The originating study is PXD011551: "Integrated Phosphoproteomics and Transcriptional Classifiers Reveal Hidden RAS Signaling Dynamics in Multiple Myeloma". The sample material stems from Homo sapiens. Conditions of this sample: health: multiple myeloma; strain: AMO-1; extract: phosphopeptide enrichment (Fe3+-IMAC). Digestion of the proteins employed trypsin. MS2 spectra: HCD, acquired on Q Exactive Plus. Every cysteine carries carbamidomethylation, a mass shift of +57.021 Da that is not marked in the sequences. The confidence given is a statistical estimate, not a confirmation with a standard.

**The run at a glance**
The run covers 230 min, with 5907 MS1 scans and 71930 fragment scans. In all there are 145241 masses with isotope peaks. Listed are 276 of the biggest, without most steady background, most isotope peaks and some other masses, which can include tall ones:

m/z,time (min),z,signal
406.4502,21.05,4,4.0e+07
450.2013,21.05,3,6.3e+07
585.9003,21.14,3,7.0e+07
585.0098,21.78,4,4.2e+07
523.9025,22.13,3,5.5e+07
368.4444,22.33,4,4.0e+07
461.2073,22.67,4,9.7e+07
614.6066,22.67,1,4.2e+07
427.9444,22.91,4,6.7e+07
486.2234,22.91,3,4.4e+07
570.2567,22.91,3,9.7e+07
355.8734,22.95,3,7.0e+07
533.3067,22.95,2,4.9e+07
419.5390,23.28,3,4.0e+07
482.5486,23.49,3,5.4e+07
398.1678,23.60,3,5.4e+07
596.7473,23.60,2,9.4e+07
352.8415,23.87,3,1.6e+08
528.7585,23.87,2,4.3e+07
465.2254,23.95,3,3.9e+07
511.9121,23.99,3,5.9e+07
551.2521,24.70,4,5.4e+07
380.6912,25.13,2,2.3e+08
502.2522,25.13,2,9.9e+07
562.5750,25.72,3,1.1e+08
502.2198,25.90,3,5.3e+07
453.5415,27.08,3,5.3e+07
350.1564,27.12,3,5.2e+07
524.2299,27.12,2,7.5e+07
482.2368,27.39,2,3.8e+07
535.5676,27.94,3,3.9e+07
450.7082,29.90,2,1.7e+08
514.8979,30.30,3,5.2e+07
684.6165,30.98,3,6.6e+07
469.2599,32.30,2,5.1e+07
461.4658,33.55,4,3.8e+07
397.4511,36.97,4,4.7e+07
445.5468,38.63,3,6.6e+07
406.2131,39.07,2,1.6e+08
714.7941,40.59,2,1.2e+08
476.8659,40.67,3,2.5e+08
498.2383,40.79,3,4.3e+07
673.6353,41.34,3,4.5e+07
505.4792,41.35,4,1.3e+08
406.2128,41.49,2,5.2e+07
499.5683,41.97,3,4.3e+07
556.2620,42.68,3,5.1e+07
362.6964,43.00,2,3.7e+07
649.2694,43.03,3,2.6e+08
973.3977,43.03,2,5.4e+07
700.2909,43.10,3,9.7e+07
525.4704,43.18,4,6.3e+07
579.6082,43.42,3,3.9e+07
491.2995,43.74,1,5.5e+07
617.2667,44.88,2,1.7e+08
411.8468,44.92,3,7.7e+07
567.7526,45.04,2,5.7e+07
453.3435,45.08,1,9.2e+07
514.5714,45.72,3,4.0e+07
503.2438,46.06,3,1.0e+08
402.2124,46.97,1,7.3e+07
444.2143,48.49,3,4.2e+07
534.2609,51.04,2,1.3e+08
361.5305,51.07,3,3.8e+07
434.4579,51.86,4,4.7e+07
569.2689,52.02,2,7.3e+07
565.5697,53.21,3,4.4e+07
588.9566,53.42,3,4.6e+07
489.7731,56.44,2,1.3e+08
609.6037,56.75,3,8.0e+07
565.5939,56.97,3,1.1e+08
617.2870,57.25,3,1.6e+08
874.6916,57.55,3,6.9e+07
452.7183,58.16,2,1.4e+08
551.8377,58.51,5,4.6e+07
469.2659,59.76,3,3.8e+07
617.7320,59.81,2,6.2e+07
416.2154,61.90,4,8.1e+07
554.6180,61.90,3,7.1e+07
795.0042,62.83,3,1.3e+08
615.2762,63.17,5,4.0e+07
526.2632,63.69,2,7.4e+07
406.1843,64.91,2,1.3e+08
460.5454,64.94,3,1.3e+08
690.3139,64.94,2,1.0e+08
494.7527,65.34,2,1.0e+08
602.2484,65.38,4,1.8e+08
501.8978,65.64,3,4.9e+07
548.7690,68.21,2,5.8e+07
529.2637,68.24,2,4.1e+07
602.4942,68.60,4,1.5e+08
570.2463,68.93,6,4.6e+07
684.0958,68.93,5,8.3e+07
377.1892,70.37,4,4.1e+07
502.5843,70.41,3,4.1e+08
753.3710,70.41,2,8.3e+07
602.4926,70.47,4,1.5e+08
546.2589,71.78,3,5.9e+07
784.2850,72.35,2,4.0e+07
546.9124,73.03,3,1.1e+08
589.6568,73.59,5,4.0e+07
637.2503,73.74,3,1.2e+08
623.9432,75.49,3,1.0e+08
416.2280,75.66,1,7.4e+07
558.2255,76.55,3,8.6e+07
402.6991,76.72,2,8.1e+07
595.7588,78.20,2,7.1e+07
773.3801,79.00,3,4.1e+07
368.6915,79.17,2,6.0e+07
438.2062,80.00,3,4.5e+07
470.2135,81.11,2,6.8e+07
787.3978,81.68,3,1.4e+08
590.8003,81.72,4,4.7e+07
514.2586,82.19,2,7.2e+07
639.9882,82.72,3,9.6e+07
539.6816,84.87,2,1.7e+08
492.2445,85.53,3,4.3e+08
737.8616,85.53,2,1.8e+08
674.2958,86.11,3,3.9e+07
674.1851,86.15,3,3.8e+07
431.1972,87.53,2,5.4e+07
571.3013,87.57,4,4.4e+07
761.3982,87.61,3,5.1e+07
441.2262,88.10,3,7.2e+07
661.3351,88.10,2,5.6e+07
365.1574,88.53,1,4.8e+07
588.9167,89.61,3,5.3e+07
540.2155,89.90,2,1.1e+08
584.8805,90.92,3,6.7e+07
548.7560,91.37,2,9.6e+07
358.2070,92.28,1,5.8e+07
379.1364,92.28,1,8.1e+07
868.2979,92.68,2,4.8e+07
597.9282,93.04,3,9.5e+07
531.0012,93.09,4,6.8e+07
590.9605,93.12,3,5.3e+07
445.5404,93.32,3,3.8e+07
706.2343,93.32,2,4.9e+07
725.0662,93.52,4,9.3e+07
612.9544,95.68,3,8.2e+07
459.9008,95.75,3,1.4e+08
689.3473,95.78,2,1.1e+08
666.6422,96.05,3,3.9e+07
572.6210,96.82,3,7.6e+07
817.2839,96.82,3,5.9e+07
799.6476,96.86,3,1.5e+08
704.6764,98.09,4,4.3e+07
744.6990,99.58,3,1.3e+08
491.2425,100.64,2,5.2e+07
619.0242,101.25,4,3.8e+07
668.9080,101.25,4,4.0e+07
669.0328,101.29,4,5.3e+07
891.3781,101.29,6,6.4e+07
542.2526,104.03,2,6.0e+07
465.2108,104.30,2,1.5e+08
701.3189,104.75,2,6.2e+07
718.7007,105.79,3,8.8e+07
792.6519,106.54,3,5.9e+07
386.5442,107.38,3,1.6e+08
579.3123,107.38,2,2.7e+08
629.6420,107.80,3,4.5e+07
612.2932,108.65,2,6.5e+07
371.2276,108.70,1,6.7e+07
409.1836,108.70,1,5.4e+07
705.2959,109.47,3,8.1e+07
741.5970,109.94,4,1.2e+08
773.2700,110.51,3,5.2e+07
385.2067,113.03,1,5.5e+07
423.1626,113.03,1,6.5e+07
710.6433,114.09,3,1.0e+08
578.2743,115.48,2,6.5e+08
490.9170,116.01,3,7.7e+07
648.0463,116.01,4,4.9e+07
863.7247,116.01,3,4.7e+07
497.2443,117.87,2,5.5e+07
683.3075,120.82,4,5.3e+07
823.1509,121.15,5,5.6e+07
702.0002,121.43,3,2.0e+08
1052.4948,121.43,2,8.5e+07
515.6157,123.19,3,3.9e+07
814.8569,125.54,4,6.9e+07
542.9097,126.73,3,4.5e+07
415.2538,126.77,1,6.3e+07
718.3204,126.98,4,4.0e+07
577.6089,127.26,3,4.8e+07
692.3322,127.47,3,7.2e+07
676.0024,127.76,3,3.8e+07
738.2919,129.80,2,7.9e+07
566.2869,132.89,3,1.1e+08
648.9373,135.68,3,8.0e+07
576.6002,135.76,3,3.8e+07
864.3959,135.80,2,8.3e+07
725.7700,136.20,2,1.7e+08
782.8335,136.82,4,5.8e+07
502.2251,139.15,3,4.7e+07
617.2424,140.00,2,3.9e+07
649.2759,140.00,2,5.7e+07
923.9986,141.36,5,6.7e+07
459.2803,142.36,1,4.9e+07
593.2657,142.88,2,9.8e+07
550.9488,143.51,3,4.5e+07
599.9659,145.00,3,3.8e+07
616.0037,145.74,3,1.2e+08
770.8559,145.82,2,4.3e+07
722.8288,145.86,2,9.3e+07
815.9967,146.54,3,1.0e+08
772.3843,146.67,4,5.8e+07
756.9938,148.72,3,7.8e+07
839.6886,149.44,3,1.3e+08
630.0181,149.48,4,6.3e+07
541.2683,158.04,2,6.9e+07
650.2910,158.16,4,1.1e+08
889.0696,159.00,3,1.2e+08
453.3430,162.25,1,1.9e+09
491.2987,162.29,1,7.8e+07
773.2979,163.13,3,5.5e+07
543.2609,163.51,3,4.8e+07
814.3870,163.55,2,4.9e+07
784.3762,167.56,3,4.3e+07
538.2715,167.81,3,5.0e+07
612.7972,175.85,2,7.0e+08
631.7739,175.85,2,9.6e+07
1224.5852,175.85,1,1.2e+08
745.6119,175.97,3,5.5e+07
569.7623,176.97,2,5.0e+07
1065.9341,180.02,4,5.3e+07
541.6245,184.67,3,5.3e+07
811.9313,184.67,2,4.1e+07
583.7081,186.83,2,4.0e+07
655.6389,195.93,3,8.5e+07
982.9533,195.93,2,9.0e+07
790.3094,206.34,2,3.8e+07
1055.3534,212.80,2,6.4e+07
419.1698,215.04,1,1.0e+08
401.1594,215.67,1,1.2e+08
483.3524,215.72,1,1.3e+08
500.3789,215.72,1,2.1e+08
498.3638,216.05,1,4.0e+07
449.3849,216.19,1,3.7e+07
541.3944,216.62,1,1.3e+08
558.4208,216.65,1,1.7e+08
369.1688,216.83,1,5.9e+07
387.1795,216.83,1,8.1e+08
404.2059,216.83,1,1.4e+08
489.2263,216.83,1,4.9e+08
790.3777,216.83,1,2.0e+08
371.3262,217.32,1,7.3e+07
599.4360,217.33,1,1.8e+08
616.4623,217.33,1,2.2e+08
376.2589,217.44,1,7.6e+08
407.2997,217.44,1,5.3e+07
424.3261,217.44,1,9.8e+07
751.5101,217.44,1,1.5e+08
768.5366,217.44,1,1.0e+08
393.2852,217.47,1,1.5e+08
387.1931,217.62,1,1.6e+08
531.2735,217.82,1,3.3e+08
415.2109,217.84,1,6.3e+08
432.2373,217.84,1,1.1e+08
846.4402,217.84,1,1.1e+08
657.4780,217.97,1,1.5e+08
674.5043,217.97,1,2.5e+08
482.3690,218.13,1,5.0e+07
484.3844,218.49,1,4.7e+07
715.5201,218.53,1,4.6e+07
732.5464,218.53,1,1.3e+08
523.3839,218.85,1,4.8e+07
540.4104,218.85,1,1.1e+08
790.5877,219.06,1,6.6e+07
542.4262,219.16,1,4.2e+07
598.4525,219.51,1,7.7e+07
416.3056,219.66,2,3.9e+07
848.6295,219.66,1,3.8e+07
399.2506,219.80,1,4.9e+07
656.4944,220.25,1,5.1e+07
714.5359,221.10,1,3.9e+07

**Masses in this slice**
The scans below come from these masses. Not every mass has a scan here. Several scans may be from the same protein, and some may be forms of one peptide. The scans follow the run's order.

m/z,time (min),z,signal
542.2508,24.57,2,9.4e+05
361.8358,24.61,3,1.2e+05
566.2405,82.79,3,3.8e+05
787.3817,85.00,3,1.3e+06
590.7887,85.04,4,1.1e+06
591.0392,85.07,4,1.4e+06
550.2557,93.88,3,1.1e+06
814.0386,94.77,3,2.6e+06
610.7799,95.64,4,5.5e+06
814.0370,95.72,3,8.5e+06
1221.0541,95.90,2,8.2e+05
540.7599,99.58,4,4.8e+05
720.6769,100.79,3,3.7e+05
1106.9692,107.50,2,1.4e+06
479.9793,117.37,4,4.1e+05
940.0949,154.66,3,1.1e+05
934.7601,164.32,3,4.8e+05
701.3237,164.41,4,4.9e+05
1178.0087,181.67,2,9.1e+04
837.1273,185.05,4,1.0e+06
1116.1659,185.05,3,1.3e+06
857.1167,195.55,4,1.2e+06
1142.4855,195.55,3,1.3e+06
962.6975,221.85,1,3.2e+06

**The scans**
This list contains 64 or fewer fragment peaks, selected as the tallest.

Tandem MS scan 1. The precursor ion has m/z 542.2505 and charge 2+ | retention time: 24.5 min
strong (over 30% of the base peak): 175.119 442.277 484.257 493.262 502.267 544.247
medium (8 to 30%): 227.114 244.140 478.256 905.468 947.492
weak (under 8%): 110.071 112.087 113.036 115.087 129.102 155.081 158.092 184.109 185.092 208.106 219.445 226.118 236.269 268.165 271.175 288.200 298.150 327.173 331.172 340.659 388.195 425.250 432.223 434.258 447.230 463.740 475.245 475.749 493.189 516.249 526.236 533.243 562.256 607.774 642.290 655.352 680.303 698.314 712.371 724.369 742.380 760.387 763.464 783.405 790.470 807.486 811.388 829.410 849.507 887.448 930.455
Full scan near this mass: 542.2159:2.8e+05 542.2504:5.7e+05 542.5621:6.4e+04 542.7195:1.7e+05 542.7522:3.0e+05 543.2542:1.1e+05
Call: SRSGSS[Phospho]PGLR
Posterior probability: 85%
Not ruled out: none close
From: Serine/arginine repetitive matrix protein 2 (SRRM2, Q9UQ35)
Fragment matches: 493.26: p-H3PO4(2+), 442.28: y4, 544.25: b6-H3PO4, 175.12: y1, 227.11: b2-NH3, 244.14: b2, 742.38: y8-H3PO4, 158.09: y1-NH3, 425.25: y4-NH3, 112.09: imm R-NH3, 698.31: b8-H3PO4, 388.20: b4, 155.08: PG internal, 271.18: y2-NH3, 655.35: y7-H3PO4, 288.20: y2, 331.17: b3, 533.24: p-H2O(2+), 268.17: PGL internal

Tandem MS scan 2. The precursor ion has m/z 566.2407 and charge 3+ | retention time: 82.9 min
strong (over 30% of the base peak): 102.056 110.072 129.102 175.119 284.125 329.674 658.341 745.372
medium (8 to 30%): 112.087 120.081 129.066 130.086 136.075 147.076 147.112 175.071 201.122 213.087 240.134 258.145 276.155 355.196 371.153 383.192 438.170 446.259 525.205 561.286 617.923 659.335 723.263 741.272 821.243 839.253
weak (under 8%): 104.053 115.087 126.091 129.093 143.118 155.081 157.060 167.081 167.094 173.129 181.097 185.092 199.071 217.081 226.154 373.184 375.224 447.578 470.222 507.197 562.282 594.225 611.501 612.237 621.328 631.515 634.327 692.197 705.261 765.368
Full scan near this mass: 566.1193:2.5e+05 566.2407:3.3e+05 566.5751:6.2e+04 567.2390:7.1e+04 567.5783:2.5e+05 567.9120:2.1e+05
Call: SSGHS[Phospho]SSELSPDAVEK
Posterior probability: 55%
Not ruled out: SS[Phospho]GHSSSELSPDAVEK, probability 20%; SSGHSS[Phospho]SELSPDAVEK, probability 15%; S[Phospho]SGHSSSELSPDAVEK, probability 10%
From: Serine/arginine repetitive matrix protein 2 (SRRM2, Q9UQ35)
Fragment matches for the first candidate: 129.10: y1-H2O, 658.34: y6, 329.67: y6(2+), 102.06: imm E, 284.13: PDA internal, 110.07: imm H, 745.37: y7, 147.11: y1, 446.26: y4, 147.08: a2, 258.15: y2-H2O, 130.09: y1-NH3, 213.09: PD internal, 561.29: y5, 741.27: b8-H3PO4, 383.19: PDAV internal, 839.25: b8, 821.24: b8-H2O, 438.17: b5-H3PO4, 276.16: y2, 371.15: SPDA internal, 175.07: b2, 201.12: LS internal, 525.21: b6-H3PO4, 185.09: SP internal, 612.24: b7-H3PO4, 199.07: SE-H2O internal, 173.13: LS-CO internal, 692.20: b7-H2O, 167.08: SP-H2O internal, 375.22: y3, 157.06: b2-H2O, 373.18: y7(2+), 217.08: SE internal

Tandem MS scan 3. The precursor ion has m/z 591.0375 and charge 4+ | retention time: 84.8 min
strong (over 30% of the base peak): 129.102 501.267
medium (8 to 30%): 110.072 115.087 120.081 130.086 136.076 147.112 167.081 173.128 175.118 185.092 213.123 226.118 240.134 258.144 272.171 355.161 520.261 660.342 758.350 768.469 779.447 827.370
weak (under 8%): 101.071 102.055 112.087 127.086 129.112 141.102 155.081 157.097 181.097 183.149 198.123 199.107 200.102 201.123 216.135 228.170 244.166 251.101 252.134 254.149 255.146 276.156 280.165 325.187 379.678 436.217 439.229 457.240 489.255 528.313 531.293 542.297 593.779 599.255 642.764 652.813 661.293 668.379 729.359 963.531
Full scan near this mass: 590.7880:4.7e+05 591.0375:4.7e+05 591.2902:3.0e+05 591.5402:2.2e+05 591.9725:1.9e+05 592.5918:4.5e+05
Call: VKAQTPPGPSLSGSKS[Phospho]PCPQEK as its M+1 isotope
Posterior probability: 85%
Not ruled out: VKAQTPPGPSLSGS[Phospho]KSPCPQEK as its M+1 isotope, probability 10%
From: Serine/arginine repetitive matrix protein 2 (SRRM2, Q9UQ35)
Fragment matches for the first candidate: 129.10: y1-H2O, 501.27: y4, 758.35: y6, 147.11: y1, 827.37: y7-H3PO4, 258.14: y2-H2O, 779.45: b8, 130.09: y1-NH3, 355.16: PQE internal, 528.31: b5, 102.06: imm E, 593.78: y11-H3PO4(2+), 642.76: y11(2+), 599.26: y10(2+), 276.16: y2, 436.22: PPGPS internal, 228.17: b2, 101.07: imm Q, 252.13: PPG internal, 661.29: y5, 379.68: y6(2+), 141.10: b3-H2O(2+), 963.53: b10

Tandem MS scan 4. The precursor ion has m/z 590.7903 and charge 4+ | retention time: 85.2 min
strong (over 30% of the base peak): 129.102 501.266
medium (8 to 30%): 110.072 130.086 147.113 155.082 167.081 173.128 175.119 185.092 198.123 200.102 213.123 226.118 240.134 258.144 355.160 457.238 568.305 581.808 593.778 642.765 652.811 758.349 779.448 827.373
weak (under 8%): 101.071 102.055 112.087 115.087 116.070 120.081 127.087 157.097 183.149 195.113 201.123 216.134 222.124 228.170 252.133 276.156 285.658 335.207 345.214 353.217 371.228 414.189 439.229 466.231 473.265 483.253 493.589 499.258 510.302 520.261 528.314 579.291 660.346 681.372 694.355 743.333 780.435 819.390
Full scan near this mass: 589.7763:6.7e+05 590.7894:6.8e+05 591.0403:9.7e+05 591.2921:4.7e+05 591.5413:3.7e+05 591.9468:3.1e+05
Call: VKAQTPPGPSLSGSKS[Phospho]PCPQEK
Posterior probability: 85%
Not ruled out: none close
From: Serine/arginine repetitive matrix protein 2 (SRRM2, Q9UQ35)
Fragment matches: 129.10: y1-H2O, 501.27: y4, 758.35: y6, 147.11: y1, 827.37: y7-H3PO4, 258.14: y2-H2O, 642.77: y11(2+), 593.78: y11-H3PO4(2+), 779.45: b8, 355.16: PQE internal, 130.09: y1-NH3, 276.16: y2, 252.13: PPG internal, 528.31: b5, 473.27: b10-H2O(2+), 228.17: b2, 510.30: b5-H2O, 102.06: imm E, 483.25: y4-H2O, 414.19: y7-H3PO4(2+), 101.07: imm Q

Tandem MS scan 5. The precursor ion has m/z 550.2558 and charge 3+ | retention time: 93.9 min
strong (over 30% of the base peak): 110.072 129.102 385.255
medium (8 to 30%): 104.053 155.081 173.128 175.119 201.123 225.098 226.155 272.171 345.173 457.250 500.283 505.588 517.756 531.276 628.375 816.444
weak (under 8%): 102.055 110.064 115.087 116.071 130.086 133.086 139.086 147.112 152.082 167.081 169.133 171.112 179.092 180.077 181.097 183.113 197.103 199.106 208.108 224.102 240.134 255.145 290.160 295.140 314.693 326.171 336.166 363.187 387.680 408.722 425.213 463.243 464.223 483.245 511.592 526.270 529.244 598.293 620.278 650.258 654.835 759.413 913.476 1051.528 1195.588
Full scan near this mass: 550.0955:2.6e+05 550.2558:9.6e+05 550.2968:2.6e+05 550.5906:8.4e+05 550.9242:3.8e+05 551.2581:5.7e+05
Call: HSLSGSS[Phospho]PGMKDIPR
Posterior probability: 75%
Not ruled out: HSLSGS[Phospho]SPGMKDIPR, probability 20%
From: Serine/arginine repetitive matrix protein 2 (SRRM2, Q9UQ35)
Fragment matches for the first candidate: 110.07: imm H, 385.26: y3, 225.10: b2, 457.25: y8(2+), 500.28: y4, 272.17: y2, 173.13: SL-CO internal, 175.12: y1, 628.38: y5, 155.08: PG internal, 201.12: SL internal, 816.44: y7, 104.05: imm M, 197.10: a2, 255.15: y2-NH3, 759.41: y6, 314.69: y5(2+), 326.17: DIP internal, 464.22: b5-H2O, 183.11: SL-H2O internal, 529.24: PGMKD internal, 425.21: b4, 408.72: y7(2+)

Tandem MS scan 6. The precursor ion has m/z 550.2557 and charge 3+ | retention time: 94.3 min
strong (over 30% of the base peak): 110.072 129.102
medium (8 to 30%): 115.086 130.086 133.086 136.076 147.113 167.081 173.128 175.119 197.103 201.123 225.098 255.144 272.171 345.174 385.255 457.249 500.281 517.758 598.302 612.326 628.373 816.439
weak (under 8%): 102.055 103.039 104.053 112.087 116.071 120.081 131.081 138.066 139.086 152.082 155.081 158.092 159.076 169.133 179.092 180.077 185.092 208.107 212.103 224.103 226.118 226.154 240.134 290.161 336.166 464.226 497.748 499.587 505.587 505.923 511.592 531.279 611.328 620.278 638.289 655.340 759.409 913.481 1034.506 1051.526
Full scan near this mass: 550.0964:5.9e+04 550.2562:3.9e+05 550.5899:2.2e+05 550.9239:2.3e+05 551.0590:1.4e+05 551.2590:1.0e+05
Call: HSLSGSS[Phospho]PGMKDIPR
Posterior probability: 55%
Not ruled out: HSLS[Phospho]GSSPGMKDIPR, probability 25%; HSLSGS[Phospho]SPGMKDIPR, probability 15%
From: Serine/arginine repetitive matrix protein 2 (SRRM2, Q9UQ35)
Fragment matches for the first candidate: 110.07: imm H, 385.26: y3, 225.10: b2, 175.12: y1, 500.28: y4, 272.17: y2, 457.25: y8(2+), 173.13: SL-CO internal, 345.17: SLSG internal, 628.37: y5, 816.44: y7, 255.14: y2-NH3, 197.10: a2, 201.12: SL internal, 155.08: PG internal, 638.29: b7-H3PO4, 104.05: imm M, 112.09: imm R-NH3, 759.41: y6, 464.23: b5-H2O, 158.09: y1-NH3

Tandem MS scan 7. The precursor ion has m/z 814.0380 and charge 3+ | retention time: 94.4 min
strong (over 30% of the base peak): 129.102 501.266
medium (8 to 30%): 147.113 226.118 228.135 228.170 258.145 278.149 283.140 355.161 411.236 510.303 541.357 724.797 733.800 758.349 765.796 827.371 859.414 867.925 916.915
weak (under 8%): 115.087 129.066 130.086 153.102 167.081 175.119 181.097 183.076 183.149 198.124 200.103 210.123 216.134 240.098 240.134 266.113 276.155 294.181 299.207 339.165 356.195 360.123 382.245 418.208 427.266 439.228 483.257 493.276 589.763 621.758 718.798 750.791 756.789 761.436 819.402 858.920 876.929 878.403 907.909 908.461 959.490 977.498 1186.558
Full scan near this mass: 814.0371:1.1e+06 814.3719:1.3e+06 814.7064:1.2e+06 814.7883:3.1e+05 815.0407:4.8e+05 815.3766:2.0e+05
Compared with scan 4, the neutral mass is about 79.96 Da heavier. Recurring here: that scan's b2, y1, y2, y4 and y6. Moved by the same mass: scan 4's b8 to 859.41.
Call: VKAQT[Phospho]PPGPSLSGSKS[Phospho]PCPQEK
Posterior probability: 90%
Not ruled out: none close
From: Serine/arginine repetitive matrix protein 2 (SRRM2, Q9UQ35)
Fragment matches: 129.10: y1-H2O, 501.27: y4, 867.93: y17-H3PO4(2+), 758.35: y6, 510.30: b5-H3PO4, 228.17: b2, 916.92: y17(2+), 827.37: y7-H3PO4, 355.16: PQE internal, 226.12: PQ internal, 258.15: y2-H2O, 147.11: y1, 859.41: b8, 276.16: y2, 819.40: y16-H3PO4(2+), 200.10: AQ internal, 299.21: b3, 130.09: y1-NH3, 483.26: y4-H2O, 761.44: b8-H3PO4, 907.91: y17-H2O(2+), 1186.56: y11-H3PO4, 339.17: PGPS internal, 216.13: SK internal, 427.27: b4, 198.12: PQ-CO internal

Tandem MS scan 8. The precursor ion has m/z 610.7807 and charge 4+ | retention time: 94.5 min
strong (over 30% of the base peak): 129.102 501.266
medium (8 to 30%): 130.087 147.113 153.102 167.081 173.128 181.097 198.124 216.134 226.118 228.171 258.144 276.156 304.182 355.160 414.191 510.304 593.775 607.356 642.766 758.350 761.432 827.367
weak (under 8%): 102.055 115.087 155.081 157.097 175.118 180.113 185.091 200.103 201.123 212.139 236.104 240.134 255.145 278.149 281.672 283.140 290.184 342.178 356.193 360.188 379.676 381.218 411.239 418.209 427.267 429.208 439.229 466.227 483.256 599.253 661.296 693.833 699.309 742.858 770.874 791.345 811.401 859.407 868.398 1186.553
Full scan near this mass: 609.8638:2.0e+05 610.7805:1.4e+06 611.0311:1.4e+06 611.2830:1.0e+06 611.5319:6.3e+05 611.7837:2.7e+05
Same neutral mass as scan 7, in a different charge state and at about the same time. The peaks in common include that scan's b2, b4, b8, y1, y2, y4 and y6.
Call: VKAQT[Phospho]PPGPSLSGSKS[Phospho]PCPQEK
Posterior probability: 98%
Not ruled out: none close
From: Serine/arginine repetitive matrix protein 2 (SRRM2, Q9UQ35)
Fragment matches: 129.10: y1-H2O, 501.27: y4, 758.35: y6, 827.37: y7-H3PO4, 761.43: b8-H3PO4, 510.30: b5-H3PO4, 167.08: PS-H2O internal, 304.18: b6-H3PO4(2+), 226.12: PQ internal, 355.16: PQE internal, 147.11: y1, 198.12: PQ-CO internal, 216.13: SK internal, 276.16: y2, 593.78: y11-H3PO4(2+), 258.14: y2-H2O, 642.77: y11(2+), 228.17: b2, 607.36: b6-H3PO4, 414.19: y7-H3PO4(2+), 173.13: SL-CO internal, 130.09: y1-NH3, 185.09: PS internal, 379.68: y6(2+), 157.10: PS-CO internal, 859.41: b8, 200.10: AQ internal, 699.31: y12(2+), 155.08: PG internal, 770.87: y15-H3PO4(2+), 102.06: imm E, 661.30: y5, 201.12: SL internal, 427.27: b4, 868.40: y16(2+), 693.83: y13-H3PO4(2+), 381.22: b8-H3PO4(2+), 599.25: y10(2+), 1186.55: y11-H3PO4, 483.26: y4-H2O, 360.19: SGSK internal, 791.35: y14(2+)

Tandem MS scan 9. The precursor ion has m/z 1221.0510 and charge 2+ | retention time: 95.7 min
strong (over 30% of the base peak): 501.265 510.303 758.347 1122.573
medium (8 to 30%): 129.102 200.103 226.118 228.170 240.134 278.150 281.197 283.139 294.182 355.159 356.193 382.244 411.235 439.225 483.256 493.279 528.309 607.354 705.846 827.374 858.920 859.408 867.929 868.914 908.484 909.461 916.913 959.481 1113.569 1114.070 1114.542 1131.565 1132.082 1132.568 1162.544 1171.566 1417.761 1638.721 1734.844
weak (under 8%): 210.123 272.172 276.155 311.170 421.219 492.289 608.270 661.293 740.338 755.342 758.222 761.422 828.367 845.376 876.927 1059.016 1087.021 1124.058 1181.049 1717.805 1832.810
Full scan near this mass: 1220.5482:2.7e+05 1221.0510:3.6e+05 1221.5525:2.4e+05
Call: VKAQT[Phospho]PPGPSLSGSKS[Phospho]PCPQEK as its M+1 isotope
Posterior probability: 75%
Not ruled out: VKAQT[Phospho]PPGPSLSGS[Phospho]KSPCPQEK as its M+1 isotope, probability 5%
From: Serine/arginine repetitive matrix protein 2 (SRRM2, Q9UQ35), if the peptide is right
Fragment matches for the first candidate: 510.30: b5-H3PO4, 501.27: y4, 758.35: y6, 1171.57: p-H3PO4(2+), 867.93: y17-H3PO4(2+), 827.37: y7-H3PO4, 1734.84: y17-H3PO4, 129.10: y1-H2O, 916.91: y17(2+), 355.16: PQE internal, 226.12: PQ internal, 228.17: b2, 483.26: y4-H2O, 859.41: b8, 281.20: b3-H2O, 200.10: AQ internal, 607.35: b6-H3PO4, 1638.72: y15, 1417.76: b15-H3PO4, 276.16: y2, 661.29: y5, 1832.81: y17, 740.34: y6-H2O, 608.27: b5, 761.42: b8-H3PO4

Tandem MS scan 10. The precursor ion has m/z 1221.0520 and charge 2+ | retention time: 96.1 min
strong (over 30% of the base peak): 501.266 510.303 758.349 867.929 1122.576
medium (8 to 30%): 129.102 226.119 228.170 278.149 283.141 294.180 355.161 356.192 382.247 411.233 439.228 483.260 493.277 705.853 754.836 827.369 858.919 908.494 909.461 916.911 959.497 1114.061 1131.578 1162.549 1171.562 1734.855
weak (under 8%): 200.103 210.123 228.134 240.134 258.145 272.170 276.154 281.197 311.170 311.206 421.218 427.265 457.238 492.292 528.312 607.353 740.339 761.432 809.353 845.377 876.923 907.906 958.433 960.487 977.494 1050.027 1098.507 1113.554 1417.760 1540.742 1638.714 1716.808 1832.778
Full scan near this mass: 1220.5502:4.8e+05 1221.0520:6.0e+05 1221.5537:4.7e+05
Call: VKAQT[Phospho]PPGPSLSGSKS[Phospho]PCPQEK as its M+1 isotope
Posterior probability: 40%
Not ruled out: VKAQT[Phospho]PPGPSLSGS[Phospho]KSPCPQEK as its M+1 isotope, probability 25%; VKAQT[Phospho]PPGPSLS[Phospho]GSKSPCPQEK as its M+1 isotope, probability 20%; VKAQT[Phospho]PPGPS[Phospho]LSGSKSPCPQEK as its M+1 isotope, probability 10%
From: Serine/arginine repetitive matrix protein 2 (SRRM2, Q9UQ35)
Fragment matches for the first candidate: 510.30: b5-H3PO4, 501.27: y4, 758.35: y6, 867.93: y17-H3PO4(2+), 129.10: y1-H2O, 827.37: y7-H3PO4, 1171.56: p-H3PO4(2+), 916.91: y17(2+), 1734.86: y17-H3PO4, 355.16: PQE internal, 483.26: y4-H2O, 226.12: PQ internal, 228.17: b2, 607.35: b6-H3PO4, 1417.76: b15-H3PO4, 427.27: b4, 907.91: y17-H2O(2+), 740.34: y6-H2O, 1638.71: y15, 200.10: AQ internal, 958.43: y18-H3PO4(2+), 1540.74: y15-H3PO4, 258.15: y2-H2O, 276.15: y2, 281.20: b3-H2O, 1098.51: b21-H3PO4(2+), 761.43: b8-H3PO4

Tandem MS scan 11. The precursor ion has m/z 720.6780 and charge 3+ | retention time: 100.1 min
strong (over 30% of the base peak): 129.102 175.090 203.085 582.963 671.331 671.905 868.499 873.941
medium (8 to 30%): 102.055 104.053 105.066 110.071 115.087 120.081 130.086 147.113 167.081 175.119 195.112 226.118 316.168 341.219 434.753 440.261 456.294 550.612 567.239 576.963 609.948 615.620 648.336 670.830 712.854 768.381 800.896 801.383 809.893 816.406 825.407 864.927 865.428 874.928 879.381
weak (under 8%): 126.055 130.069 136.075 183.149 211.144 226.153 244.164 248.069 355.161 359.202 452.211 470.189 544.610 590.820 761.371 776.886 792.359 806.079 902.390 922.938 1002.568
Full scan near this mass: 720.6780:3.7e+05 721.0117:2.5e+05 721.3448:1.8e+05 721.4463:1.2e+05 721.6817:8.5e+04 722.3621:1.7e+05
Call: MALPPQEDATAS[Phospho]PPRQKDK
Posterior probability: 85%
Not ruled out: MALPPQEDAT[Phospho]ASPPRQKDK, probability 10%
From: Serine/arginine repetitive matrix protein 2 (SRRM2, Q9UQ35)
Fragment matches for the first candidate: 203.09: b2, 873.94: y16-H3PO4(2+), 129.10: y1-H2O, 175.09: a2, 868.50: y7, 825.41: y15-H3PO4(2+), 147.11: y1, 434.75: y7(2+), 316.17: b3, 104.05: imm M, 130.09: y1-NH3, 567.24: PPQED internal, 712.85: y13-H3PO4(2+), 102.06: imm E, 615.62: y16(3+), 648.34: y12-H3PO4(2+), 922.94: y16(2+), 470.19: PQED internal, 776.89: y14-H3PO4(2+), 355.16: PQE internal, 452.21: PPQE internal, 590.82: y11-H3PO4(2+)

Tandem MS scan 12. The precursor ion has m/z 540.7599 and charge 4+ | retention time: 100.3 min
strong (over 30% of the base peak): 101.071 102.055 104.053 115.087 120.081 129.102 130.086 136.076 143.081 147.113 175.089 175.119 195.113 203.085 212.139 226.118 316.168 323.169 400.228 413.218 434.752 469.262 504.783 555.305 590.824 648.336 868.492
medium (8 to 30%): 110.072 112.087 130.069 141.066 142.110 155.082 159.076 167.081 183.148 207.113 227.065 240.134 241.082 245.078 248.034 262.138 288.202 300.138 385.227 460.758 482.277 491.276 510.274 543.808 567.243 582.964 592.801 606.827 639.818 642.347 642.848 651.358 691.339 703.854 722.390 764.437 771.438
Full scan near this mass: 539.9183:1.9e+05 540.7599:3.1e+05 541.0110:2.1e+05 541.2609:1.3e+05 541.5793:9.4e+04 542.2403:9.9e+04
The same neutral mass as scan 11, in a different charge state and at about the same time. The peaks in common include that scan's b2, b3, y1, y7 and y7(2+).
Call: MALPPQEDATAS[Phospho]PPRQKDK
Posterior probability: 99%
Not ruled out: none close
From: Serine/arginine repetitive matrix protein 2 (SRRM2, Q9UQ35)
Fragment matches: 129.10: y1-H2O, 203.09: b2, 413.22: b4, 504.78: y9-H3PO4(2+), 102.06: imm E, 104.05: imm M, 316.17: b3, 323.17: PPQ internal, 469.26: y8-H3PO4(2+), 175.09: a2, 147.11: y1, 434.75: y7(2+), 101.07: imm Q, 590.82: y11-H3PO4(2+), 868.49: y7, 555.31: y10-H3PO4(2+), 130.09: y1-NH3, 648.34: y12-H3PO4(2+), 510.27: b5, 262.14: y2, 112.09: imm R-NH3, 722.39: PPRQKD internal, 567.24: PPQED internal, 482.28: a5, 771.44: y6, 639.82: y11(2+), 385.23: a4

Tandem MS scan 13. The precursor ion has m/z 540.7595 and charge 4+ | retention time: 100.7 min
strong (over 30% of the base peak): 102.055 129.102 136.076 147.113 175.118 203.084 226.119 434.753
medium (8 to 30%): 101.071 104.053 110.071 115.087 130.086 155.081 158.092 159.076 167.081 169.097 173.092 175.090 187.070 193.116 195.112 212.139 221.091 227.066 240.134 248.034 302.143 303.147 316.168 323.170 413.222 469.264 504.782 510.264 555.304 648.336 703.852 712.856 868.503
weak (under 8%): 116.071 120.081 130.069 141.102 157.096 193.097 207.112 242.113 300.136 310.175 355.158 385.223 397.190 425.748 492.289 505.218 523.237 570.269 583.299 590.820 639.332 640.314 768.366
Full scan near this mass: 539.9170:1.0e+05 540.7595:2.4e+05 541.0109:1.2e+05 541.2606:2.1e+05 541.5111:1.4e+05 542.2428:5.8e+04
Same precursor as scan 12 and at about the same time. The peaks in common include that scan's b2, b3, b4, y1, y7 and y7(2+).
Call: MALPPQEDATAS[Phospho]PPRQKDK
Posterior probability: 99%
Not ruled out: none close
From: Serine/arginine repetitive matrix protein 2 (SRRM2, Q9UQ35)
Fragment matches: 129.10: y1-H2O, 102.06: imm E, 203.08: b2, 434.75: y7(2+), 147.11: y1, 504.78: y9-H3PO4(2+), 130.09: y1-NH3, 175.09: a2, 868.50: y7, 413.22: b4, 104.05: imm M, 316.17: b3, 555.30: y10-H3PO4(2+), 101.07: imm Q, 323.17: PPQ internal, 648.34: y12-H3PO4(2+), 469.26: y8-H3PO4(2+), 712.86: y13-H3PO4(2+), 590.82: y11-H3PO4(2+), 425.75: y7-H2O(2+), 385.22: a4, 355.16: PQE internal

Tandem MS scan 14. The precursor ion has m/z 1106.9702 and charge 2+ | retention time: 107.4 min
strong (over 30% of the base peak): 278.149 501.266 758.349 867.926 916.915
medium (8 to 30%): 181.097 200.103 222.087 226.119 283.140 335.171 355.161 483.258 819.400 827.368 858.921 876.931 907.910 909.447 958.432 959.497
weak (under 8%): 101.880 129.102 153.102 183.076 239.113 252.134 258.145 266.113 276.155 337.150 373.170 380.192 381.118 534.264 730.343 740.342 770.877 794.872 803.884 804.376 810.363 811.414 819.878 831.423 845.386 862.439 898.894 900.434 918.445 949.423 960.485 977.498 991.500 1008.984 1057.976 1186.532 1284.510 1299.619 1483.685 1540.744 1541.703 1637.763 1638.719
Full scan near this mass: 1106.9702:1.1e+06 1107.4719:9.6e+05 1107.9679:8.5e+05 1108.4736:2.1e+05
Relative to scan 4, the neutral mass is about 147.21 Da lighter. The peaks in common include scan 4's y2, y4 and y6.
Call: AQT[Phospho]PPGPSLSGSKS[Phospho]PCPQEK
Posterior probability: 55%
Not ruled out: AQT[Phospho]PPGPSLSGS[Phospho]KSPCPQEK, probability 30%; AQT[Phospho]PPGPSLS[Phospho]GSKSPCPQEK, probability 10%
From: Serine/arginine repetitive matrix protein 2 (SRRM2, Q9UQ35)
Fragment matches for the first candidate: 867.93: y17-H3PO4(2+), 916.92: y17(2+), 501.27: y4, 758.35: y6, 827.37: y7-H3PO4, 907.91: y17-H2O(2+), 958.43: y18-H3PO4(2+), 819.40: y16-H3PO4(2+), 355.16: PQE internal, 226.12: PQ internal, 283.14: b3-H3PO4, 483.26: y4-H2O, 200.10: b2, 534.26: b6-H3PO4, 183.08: b2-NH3, 1540.74: y15-H3PO4, 337.15: PQE-H2O internal, 129.10: y1-H2O, 1057.98: p-H3PO4(2+), 381.12: b3, 252.13: PPG internal, 770.88: y15-H3PO4(2+), 258.15: y2-H2O, 740.34: y6-H2O, 276.16: y2, 1638.72: y15, 380.19: b4-H3PO4

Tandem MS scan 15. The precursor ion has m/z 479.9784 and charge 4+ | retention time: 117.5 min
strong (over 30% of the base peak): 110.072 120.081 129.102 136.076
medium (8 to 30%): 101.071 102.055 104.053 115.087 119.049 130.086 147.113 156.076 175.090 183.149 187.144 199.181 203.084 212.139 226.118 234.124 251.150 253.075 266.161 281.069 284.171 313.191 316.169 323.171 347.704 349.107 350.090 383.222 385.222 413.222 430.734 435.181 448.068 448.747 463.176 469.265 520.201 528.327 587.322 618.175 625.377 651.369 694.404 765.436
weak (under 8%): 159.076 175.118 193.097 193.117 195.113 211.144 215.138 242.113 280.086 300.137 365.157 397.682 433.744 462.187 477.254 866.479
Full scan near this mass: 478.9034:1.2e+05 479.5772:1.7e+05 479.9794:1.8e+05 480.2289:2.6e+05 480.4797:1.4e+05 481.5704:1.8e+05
Relative to scan 13, the neutral mass is about 243.12 Da lighter. Recurring here: that scan's b2, b3, b4 and y1. Moved by the same mass, divided by the ion's charge: scan 13's y7 to 625.38 (y5 here), y7(2+) to 313.19 (y5(2+) here).
Call: MALPPQEDATAS[Phospho]PPRQK
Posterior probability: 99%
Not ruled out: none close
From: Serine/arginine repetitive matrix protein 2 (SRRM2, Q9UQ35)
Fragment matches: 129.10: y1-H2O, 625.38: y5, 203.08: b2, 101.07: imm Q, 147.11: y1, 130.09: y1-NH3, 765.44: y7-H3PO4, 316.17: b3, 413.22: b4, 528.33: y4, 104.05: imm M, 383.22: y7-H3PO4(2+), 175.09: a2, 313.19: y5(2+), 347.70: y6-H3PO4(2+), 323.17: PPQ internal, 102.06: imm E, 469.27: y9-H3PO4(2+), 694.40: y6-H3PO4, 433.74: y8-H3PO4(2+), 866.48: y8-H3PO4

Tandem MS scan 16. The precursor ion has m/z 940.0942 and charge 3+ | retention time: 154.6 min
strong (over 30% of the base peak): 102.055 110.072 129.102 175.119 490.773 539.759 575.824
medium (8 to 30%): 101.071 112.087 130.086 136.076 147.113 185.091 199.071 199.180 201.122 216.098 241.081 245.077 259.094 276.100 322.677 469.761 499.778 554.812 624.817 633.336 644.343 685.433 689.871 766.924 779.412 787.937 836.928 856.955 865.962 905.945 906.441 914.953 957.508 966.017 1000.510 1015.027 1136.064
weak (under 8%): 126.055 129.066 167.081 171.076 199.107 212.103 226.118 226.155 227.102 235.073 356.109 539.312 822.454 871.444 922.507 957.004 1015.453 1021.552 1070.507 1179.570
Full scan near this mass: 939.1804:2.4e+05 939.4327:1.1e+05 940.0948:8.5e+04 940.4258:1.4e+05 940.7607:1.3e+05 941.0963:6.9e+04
Call: AGM[Oxidation]SSNQSISS[Phospho]PVLDAVPRT[Phospho]PSRER
Posterior probability: 95%
Not ruled out: none close
From: Serine/arginine repetitive matrix protein 2 (SRRM2, Q9UQ35)
Fragment matches: 490.77: y8-H3PO4(2+), 175.12: y1, 539.76: y8(2+), 575.82: y10-H3PO4(2+), 102.06: imm E, 624.82: y10(2+), 787.94: y14-H3PO4(2+), 914.95: y16-H3PO4(2+), 276.10: b3, 836.93: y14(2+), 101.07: a2, 644.34: y5, 322.68: y5(2+), 1015.03: y18-H3PO4(2+), 185.09: PS internal, 633.34: y11-H3PO4(2+), 1136.06: y20-H3PO4(2+), 201.12: SI internal, 112.09: imm R-NH3, 689.87: y12-H3PO4(2+), 216.10: QS internal, 129.07: b2, 167.08: PS-H2O internal, 212.10: b3-CH4SO, 871.44: y15-H3PO4(2+), 235.07: M[Oxidation]S internal, 1179.57: y21-H3PO4(2+)

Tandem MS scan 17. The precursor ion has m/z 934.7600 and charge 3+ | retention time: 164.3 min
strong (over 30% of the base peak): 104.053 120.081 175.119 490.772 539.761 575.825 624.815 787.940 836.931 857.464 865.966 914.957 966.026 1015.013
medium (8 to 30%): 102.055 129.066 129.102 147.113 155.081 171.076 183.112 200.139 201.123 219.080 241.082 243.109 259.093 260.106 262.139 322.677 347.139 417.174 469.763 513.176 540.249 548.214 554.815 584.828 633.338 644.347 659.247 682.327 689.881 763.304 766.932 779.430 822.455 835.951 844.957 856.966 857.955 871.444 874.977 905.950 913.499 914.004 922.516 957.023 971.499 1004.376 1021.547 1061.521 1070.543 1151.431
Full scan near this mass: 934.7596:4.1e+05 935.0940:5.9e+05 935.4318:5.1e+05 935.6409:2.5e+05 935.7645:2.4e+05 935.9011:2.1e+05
Relative to scan 16, the neutral mass is about 16.00 Da lighter. Shared peaks include scan 16's b2, y1, y5, y5(2+), y8(2+), y10(2+) and y14(2+).
Call: AGMSSNQSISS[Phospho]PVLDAVPRT[Phospho]PSRER
Posterior probability: 95%
Not ruled out: none close
From: Serine/arginine repetitive matrix protein 2 (SRRM2, Q9UQ35)
Fragment matches: 104.05: imm M, 490.77: y8-H3PO4(2+), 575.83: y10-H3PO4(2+), 787.94: y14-H3PO4(2+), 539.76: y8(2+), 175.12: y1, 624.82: y10(2+), 914.96: y16-H3PO4(2+), 1015.01: y18-H3PO4(2+), 836.93: y14(2+), 644.35: y5, 322.68: y5(2+), 633.34: y11-H3PO4(2+), 260.11: b3, 102.06: imm E, 243.11: NQ internal, 201.12: SI internal, 347.14: b4, 183.11: SI-H2O internal, 689.88: y12-H3PO4(2+), 871.44: y15-H3PO4(2+), 219.08: MS internal, 682.33: y11(2+), 971.50: y17-H3PO4(2+), 129.07: b2, 548.21: b6, 763.30: b8, 417.17: SSNQ internal, 659.25: b7-NH3

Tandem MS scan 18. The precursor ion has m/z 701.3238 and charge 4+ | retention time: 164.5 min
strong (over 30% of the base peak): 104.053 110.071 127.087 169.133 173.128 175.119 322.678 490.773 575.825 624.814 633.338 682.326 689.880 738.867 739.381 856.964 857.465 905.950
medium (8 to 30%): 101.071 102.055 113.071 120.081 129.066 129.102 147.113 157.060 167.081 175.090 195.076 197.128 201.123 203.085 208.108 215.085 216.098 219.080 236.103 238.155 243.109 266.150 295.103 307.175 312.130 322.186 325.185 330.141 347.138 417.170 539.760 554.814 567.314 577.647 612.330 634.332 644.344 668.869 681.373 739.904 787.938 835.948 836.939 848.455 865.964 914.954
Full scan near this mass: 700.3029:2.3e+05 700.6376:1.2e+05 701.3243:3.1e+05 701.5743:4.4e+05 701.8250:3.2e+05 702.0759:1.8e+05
Same neutral mass as scan 17, in a different charge state and at about the same time. The peaks in common include that scan's b4, y1, y5, y5(2+), y8(2+), y10(2+), y11(2+) and y14(2+).
Call: AGMSSNQSISS[Phospho]PVLDAVPRT[Phospho]PSRER
Posterior probability: 65%
Not ruled out: AGMSSNQSIS[Phospho]SPVLDAVPRT[Phospho]PSRER, probability 15%
From: Serine/arginine repetitive matrix protein 2 (SRRM2, Q9UQ35), if the peptide is right
Fragment matches for the first candidate: 689.88: y12-H3PO4(2+), 104.05: imm M, 575.83: y10-H3PO4(2+), 633.34: y11-H3PO4(2+), 624.81: y10(2+), 738.87: y12(2+), 173.13: SI-CO internal, 175.12: y1, 682.33: y11(2+), 490.77: y8-H3PO4(2+), 169.13: PV-CO internal, 322.68: y5(2+), 787.94: y14-H3PO4(2+), 539.76: y8(2+), 102.06: imm E, 243.11: NQ internal, 101.07: a2, 836.94: y14(2+), 129.07: b2, 914.95: y16-H3PO4(2+), 201.12: SI internal, 644.34: y5, 347.14: b4, 216.10: QS internal, 219.08: MS internal, 417.17: SSNQ internal, 197.13: PV internal, 312.13: SNQ-H2O internal, 330.14: SNQ internal

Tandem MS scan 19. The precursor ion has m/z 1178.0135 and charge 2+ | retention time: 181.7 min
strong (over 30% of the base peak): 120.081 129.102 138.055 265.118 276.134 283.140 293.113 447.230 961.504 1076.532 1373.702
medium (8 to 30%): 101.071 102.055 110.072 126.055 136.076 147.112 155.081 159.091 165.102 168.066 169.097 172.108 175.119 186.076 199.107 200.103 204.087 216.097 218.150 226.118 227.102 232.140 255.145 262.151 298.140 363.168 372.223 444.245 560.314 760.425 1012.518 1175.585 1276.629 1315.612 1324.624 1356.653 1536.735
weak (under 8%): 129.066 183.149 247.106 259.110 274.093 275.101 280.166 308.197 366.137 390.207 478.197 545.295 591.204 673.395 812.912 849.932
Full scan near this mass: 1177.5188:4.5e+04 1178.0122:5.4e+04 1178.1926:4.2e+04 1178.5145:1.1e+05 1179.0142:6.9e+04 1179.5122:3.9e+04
Call: FQSDSSS[Phospho]YPTVDSNSLLGQSR
Posterior probability: 35%
Not ruled out: FQSDSS[Phospho]SYPTVDSNSLLGQSR, probability 35%; FQSDS[Phospho]SSYPTVDSNSLLGQSR, probability 25%
From: Serine/arginine repetitive matrix protein 2 (SRRM2, Q9UQ35)
Fragment matches for the first candidate: 1373.70: y13, 120.08: imm F, 447.23: y4, 1076.53: y10, 961.50: y9, 276.13: b2, 175.12: y1, 136.08: imm Y, 560.31: y5, 262.15: y2, 101.07: imm Q, 363.17: b3, 1536.74: y14, 1175.59: y11, 199.11: PT internal, 1356.65: y13-NH3, 760.43: y7, 216.10: QS internal, 1276.63: y12, 673.40: y6, 478.20: b4, 390.21: y3, 259.11: b2-NH3

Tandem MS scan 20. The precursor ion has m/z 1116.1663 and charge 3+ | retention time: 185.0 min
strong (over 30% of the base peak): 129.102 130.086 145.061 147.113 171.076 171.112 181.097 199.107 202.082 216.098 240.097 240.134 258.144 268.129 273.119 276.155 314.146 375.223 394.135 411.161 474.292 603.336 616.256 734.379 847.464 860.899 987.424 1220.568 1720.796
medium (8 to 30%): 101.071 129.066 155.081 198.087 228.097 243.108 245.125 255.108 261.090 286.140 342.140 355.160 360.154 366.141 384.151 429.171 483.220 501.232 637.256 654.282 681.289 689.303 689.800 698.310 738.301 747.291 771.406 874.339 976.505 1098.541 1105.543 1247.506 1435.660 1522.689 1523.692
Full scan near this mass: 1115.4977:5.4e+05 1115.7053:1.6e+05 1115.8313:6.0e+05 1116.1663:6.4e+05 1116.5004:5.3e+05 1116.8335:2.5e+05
Call: SGAGSSPETKEQNS[Phospho]ALPTSSQDEELMEVVEK as its M+2 isotope
Posterior probability: 50%
Not ruled out: SGAGSS[Phospho]PETKEQNSALPTSSQDEELMEVVEK as its M+2 isotope, probability 25%; SGAGSSPET[Phospho]KEQNSALPTSSQDEELMEVVEK as its M+2 isotope, probability 20%
From: Serine/arginine repetitive matrix protein 2 (SRRM2, Q9UQ35)
Fragment matches for the first candidate: 375.22: y3, 860.90: y15(2+), 273.12: b4, 258.14: y2-H2O, 129.10: y1-H2O, 276.16: y2, 199.11: PT internal, 171.11: PT-CO internal, 147.11: y1, 268.13: PTS-H2O internal, 474.29: y4, 216.10: b3, 1720.80: y15, 145.06: b2, 734.38: y6, 603.34: y5, 1220.57: y10, 181.10: PT-H2O internal, 616.26: PTSSQD internal, 130.09: y1-NH3, 847.46: y7, 360.15: b5, 255.11: b4-H2O, 1105.54: y9, 101.07: imm Q, 976.51: y8, 501.23: PTSSQ internal, 342.14: b5-H2O, 747.29: b15-H2O(2+), 261.09: ME internal, 1435.66: y12, 429.17: b6-H2O, 286.14: PTS internal, 245.13: a4, 198.09: b3-H2O, 129.07: GA internal, 1523.69: y13 iso1, 1522.69: y13, 243.11: QN internal

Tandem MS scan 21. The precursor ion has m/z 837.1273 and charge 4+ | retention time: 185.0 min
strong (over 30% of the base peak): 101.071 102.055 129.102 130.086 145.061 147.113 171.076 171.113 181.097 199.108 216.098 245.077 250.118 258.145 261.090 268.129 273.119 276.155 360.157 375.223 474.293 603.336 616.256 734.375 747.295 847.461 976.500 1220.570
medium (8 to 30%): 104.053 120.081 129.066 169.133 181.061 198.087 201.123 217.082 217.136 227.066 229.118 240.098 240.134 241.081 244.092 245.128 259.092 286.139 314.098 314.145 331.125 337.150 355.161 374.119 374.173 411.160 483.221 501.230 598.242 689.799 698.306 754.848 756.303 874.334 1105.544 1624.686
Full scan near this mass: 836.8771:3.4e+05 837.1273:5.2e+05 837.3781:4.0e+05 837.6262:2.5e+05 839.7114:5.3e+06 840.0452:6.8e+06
Call: SGAGSS[Phospho]PETKEQNSALPTSSQDEELMEVVEK as its M+1 isotope
Posterior probability: 65%
Not ruled out: SGAGSSPETKEQNS[Phospho]ALPTSSQDEELMEVVEK as its M+1 isotope, probability 15%; SGAGSSPET[Phospho]KEQNSALPTSSQDEELMEVVEK as its M+1 isotope, probability 10%
From: Serine/arginine repetitive matrix protein 2 (SRRM2, Q9UQ35)
Fragment matches for the first candidate: 734.38: y6, 375.22: y3, 129.10: y1-H2O, 276.16: y2, 258.15: y2-H2O, 847.46: y7, 147.11: y1, 474.29: y4, 603.34: y5, 216.10: b3, 268.13: PTS-H2O internal, 199.11: PT internal, 261.09: ME internal, 616.26: PTSSQD internal, 245.08: DE internal, 102.06: imm E, 747.30: b15-H2O(2+), 171.11: PT-CO internal, 1220.57: y10, 145.06: b2, 976.50: y8, 181.10: PT-H2O internal, 273.12: b4, 130.09: y1-NH3, 101.07: imm Q, 360.16: MEV internal, 229.12: EV internal, 1105.54: y9, 374.12: DEE internal, 244.09: QD internal, 217.08: DE-CO internal, 501.23: PTSSQ internal, 374.17: ELM internal, 104.05: imm M, 259.09: EE internal, 241.08: EE-H2O internal, 331.13: SQD internal, 227.07: DE-H2O internal, 129.07: GA internal, 756.30: b15(2+), 198.09: b3-H2O, 201.12: EV-CO internal, 1624.69: b16, 286.14: PTS internal

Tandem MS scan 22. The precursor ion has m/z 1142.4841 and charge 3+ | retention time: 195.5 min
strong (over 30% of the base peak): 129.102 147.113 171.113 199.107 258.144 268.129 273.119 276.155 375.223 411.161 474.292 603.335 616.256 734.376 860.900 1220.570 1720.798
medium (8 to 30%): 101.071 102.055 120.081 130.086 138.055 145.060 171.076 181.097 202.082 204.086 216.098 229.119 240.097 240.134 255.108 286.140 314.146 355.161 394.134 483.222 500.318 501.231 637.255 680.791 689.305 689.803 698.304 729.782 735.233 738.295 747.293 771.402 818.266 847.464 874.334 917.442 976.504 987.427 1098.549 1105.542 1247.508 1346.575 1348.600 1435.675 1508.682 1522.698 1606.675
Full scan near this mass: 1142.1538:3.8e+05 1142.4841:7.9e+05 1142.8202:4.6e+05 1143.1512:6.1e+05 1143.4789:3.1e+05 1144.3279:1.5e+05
Call: SGAGSS[Phospho]PETKEQNS[Phospho]ALPTSSQDEELMEVVEK as its M+1 isotope
Posterior probability: 40%
Not ruled out: SGAGS[Phospho]S[Phospho]PETKEQNSALPTSSQDEELMEVVEK as its M+1 isotope, probability 25%; SGAGSS[Phospho]PET[Phospho]KEQNSALPTSSQDEELMEVVEK as its M+1 isotope, probability 20%
From: Serine/arginine repetitive matrix protein 2 (SRRM2, Q9UQ35)
Fragment matches for the first candidate: 860.90: y15(2+), 375.22: y3, 129.10: y1-H2O, 1720.80: y15, 258.14: y2-H2O, 276.16: y2, 147.11: y1, 273.12: b4, 171.11: PT-CO internal, 199.11: PT internal, 474.29: y4, 268.13: PTS-H2O internal, 734.38: y6, 1220.57: y10, 603.34: y5, 616.26: PTSSQD internal, 747.29: b15-H3PO4(2+), 1522.70: y13, 181.10: PT-H2O internal, 130.09: y1-NH3, 847.46: y7, 1105.54: y9, 976.50: y8, 216.10: b3, 145.06: b2, 286.14: PTS internal, 917.44: y16(2+), 101.07: imm Q, 1606.68: b16-H3PO4, 735.23: b8-H2O, 501.23: PTSSQ internal, 255.11: b4-H2O, 102.06: imm E, 229.12: EV internal

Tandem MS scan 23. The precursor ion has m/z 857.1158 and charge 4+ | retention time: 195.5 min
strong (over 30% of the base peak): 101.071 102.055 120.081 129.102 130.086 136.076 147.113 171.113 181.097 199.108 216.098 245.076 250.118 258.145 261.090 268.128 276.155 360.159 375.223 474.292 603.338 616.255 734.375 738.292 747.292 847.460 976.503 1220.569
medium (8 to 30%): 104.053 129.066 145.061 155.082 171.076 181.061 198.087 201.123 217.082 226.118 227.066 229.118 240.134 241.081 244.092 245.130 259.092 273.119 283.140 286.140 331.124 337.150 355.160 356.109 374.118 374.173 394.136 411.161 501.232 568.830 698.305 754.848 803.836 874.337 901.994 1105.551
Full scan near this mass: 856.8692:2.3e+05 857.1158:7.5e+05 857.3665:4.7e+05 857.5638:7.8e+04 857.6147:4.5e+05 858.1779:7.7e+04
Call: SGAGSS[Phospho]PETKEQNS[Phospho]ALPTSSQDEELMEVVEK as its M+1 isotope
Posterior probability: 35%
Not ruled out: SGAGSS[Phospho]PET[Phospho]KEQNSALPTSSQDEELMEVVEK as its M+1 isotope, probability 25%; SGAGS[Phospho]S[Phospho]PETKEQNSALPTSSQDEELMEVVEK as its M+1 isotope, probability 15%; SGAGSSPET[Phospho]KEQNS[Phospho]ALPTSSQDEELMEVVEK as its M+1 isotope, probability 5%
From: Serine/arginine repetitive matrix protein 2 (SRRM2, Q9UQ35)
Fragment matches for the first candidate: 734.38: y6, 375.22: y3, 129.10: y1-H2O, 258.15: y2-H2O, 147.11: y1, 276.16: y2, 474.29: y4, 847.46: y7, 603.34: y5, 171.11: PT-CO internal, 199.11: PT internal, 268.13: PTS-H2O internal, 216.10: b3, 102.06: imm E, 616.26: PTSSQD internal, 181.10: PT-H2O internal, 261.09: ME internal, 245.08: DE internal, 101.07: imm Q, 976.50: y8, 130.09: y1-NH3, 1220.57: y10, 360.16: MEV internal, 747.29: b15-H3PO4(2+), 244.09: QD internal, 145.06: b2, 374.12: DEE internal, 229.12: EV internal, 273.12: b4, 1105.55: y9, 374.17: ELM internal, 201.12: EV-CO internal, 259.09: EE internal, 217.08: DE-CO internal, 241.08: EE-H2O internal, 104.05: imm M, 129.07: GA internal, 501.23: PTSSQ internal, 227.07: DE-H2O internal, 286.14: PTS internal, 803.84: b16-H3PO4(2+), 198.09: b3-H2O, 356.11: DEE-H2O internal, 331.12: SQD internal, 245.13: LM internal

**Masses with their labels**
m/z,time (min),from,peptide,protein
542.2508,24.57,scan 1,SRSGSS[Phospho]PGLR,SRRM2
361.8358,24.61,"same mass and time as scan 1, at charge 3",SRSGSS[Phospho]PGLR,SRRM2
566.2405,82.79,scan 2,SSGHS[Phospho]SSELSPDAVEK (site uncertain),SRRM2
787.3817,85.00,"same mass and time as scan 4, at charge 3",VKAQTPPGPSLSGSKS[Phospho]PCPQEK,SRRM2
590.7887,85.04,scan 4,VKAQTPPGPSLSGSKS[Phospho]PCPQEK,SRRM2
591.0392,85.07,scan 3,VKAQTPPGPSLSGSKS[Phospho]PCPQEK as its M+1 isotope (site uncertain),SRRM2
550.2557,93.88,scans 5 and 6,HSLSGSS[Phospho]PGMKDIPR (site uncertain),SRRM2
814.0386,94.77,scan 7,VKAQT[Phospho]PPGPSLSGSKS[Phospho]PCPQEK,SRRM2
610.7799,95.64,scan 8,VKAQT[Phospho]PPGPSLSGSKS[Phospho]PCPQEK,SRRM2
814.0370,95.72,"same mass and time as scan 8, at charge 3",VKAQT[Phospho]PPGPSLSGSKS[Phospho]PCPQEK,SRRM2
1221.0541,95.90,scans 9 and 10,VKAQT[Phospho]PPGPSLSGSKS[Phospho]PCPQEK as its M+1 isotope (uncertain),"SRRM2, if the peptide is right"
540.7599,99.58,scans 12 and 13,MALPPQEDATAS[Phospho]PPRQKDK,SRRM2
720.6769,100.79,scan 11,MALPPQEDATAS[Phospho]PPRQKDK (site uncertain),SRRM2
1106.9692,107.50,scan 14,AQT[Phospho]PPGPSLSGSKS[Phospho]PCPQEK (site uncertain),SRRM2
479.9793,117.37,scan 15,MALPPQEDATAS[Phospho]PPRQK,SRRM2
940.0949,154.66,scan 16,AGM[Oxidation]SSNQSISS[Phospho]PVLDAVPRT[Phospho]PSRER,SRRM2
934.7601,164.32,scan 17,AGMSSNQSISS[Phospho]PVLDAVPRT[Phospho]PSRER,SRRM2
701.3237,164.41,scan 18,AGMSSNQSISS[Phospho]PVLDAVPRT[Phospho]PSRER (uncertain),"SRRM2, if the peptide is right"
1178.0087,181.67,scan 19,FQSDSSS[Phospho]YPTVDSNSLLGQSR (site uncertain),SRRM2
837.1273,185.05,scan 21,SGAGSS[Phospho]PETKEQNSALPTSSQDEELMEVVEK as its M+1 isotope (site uncertain),SRRM2
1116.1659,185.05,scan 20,SGAGSSPETKEQNS[Phospho]ALPTSSQDEELMEVVEK as its M+2 isotope (site uncertain),SRRM2
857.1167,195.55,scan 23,SGAGSS[Phospho]PETKEQNS[Phospho]ALPTSSQDEELMEVVEK as its M+1 isotope (site uncertain),SRRM2
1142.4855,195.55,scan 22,SGAGSS[Phospho]PETKEQNS[Phospho]ALPTSSQDEELMEVVEK as its M+1 isotope (site uncertain),SRRM2
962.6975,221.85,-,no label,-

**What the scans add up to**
- Scans 1, 2, 3, 4, 5, 6, 7, 8, 10, 11, 12, 13, 14, 15, 16, 17, 19, 20, 21, 22 and 23: 10 peptides of Serine/arginine repetitive matrix protein 2 (SRRM2, Q9UQ35). These scans cover residues 999-1020, 1138-1158, 1168-1186, 1214-1244, 1378-1418, 1439-1448 and 1457-1471 of its 2752 residues. Scans 9 and 18 may belong here too.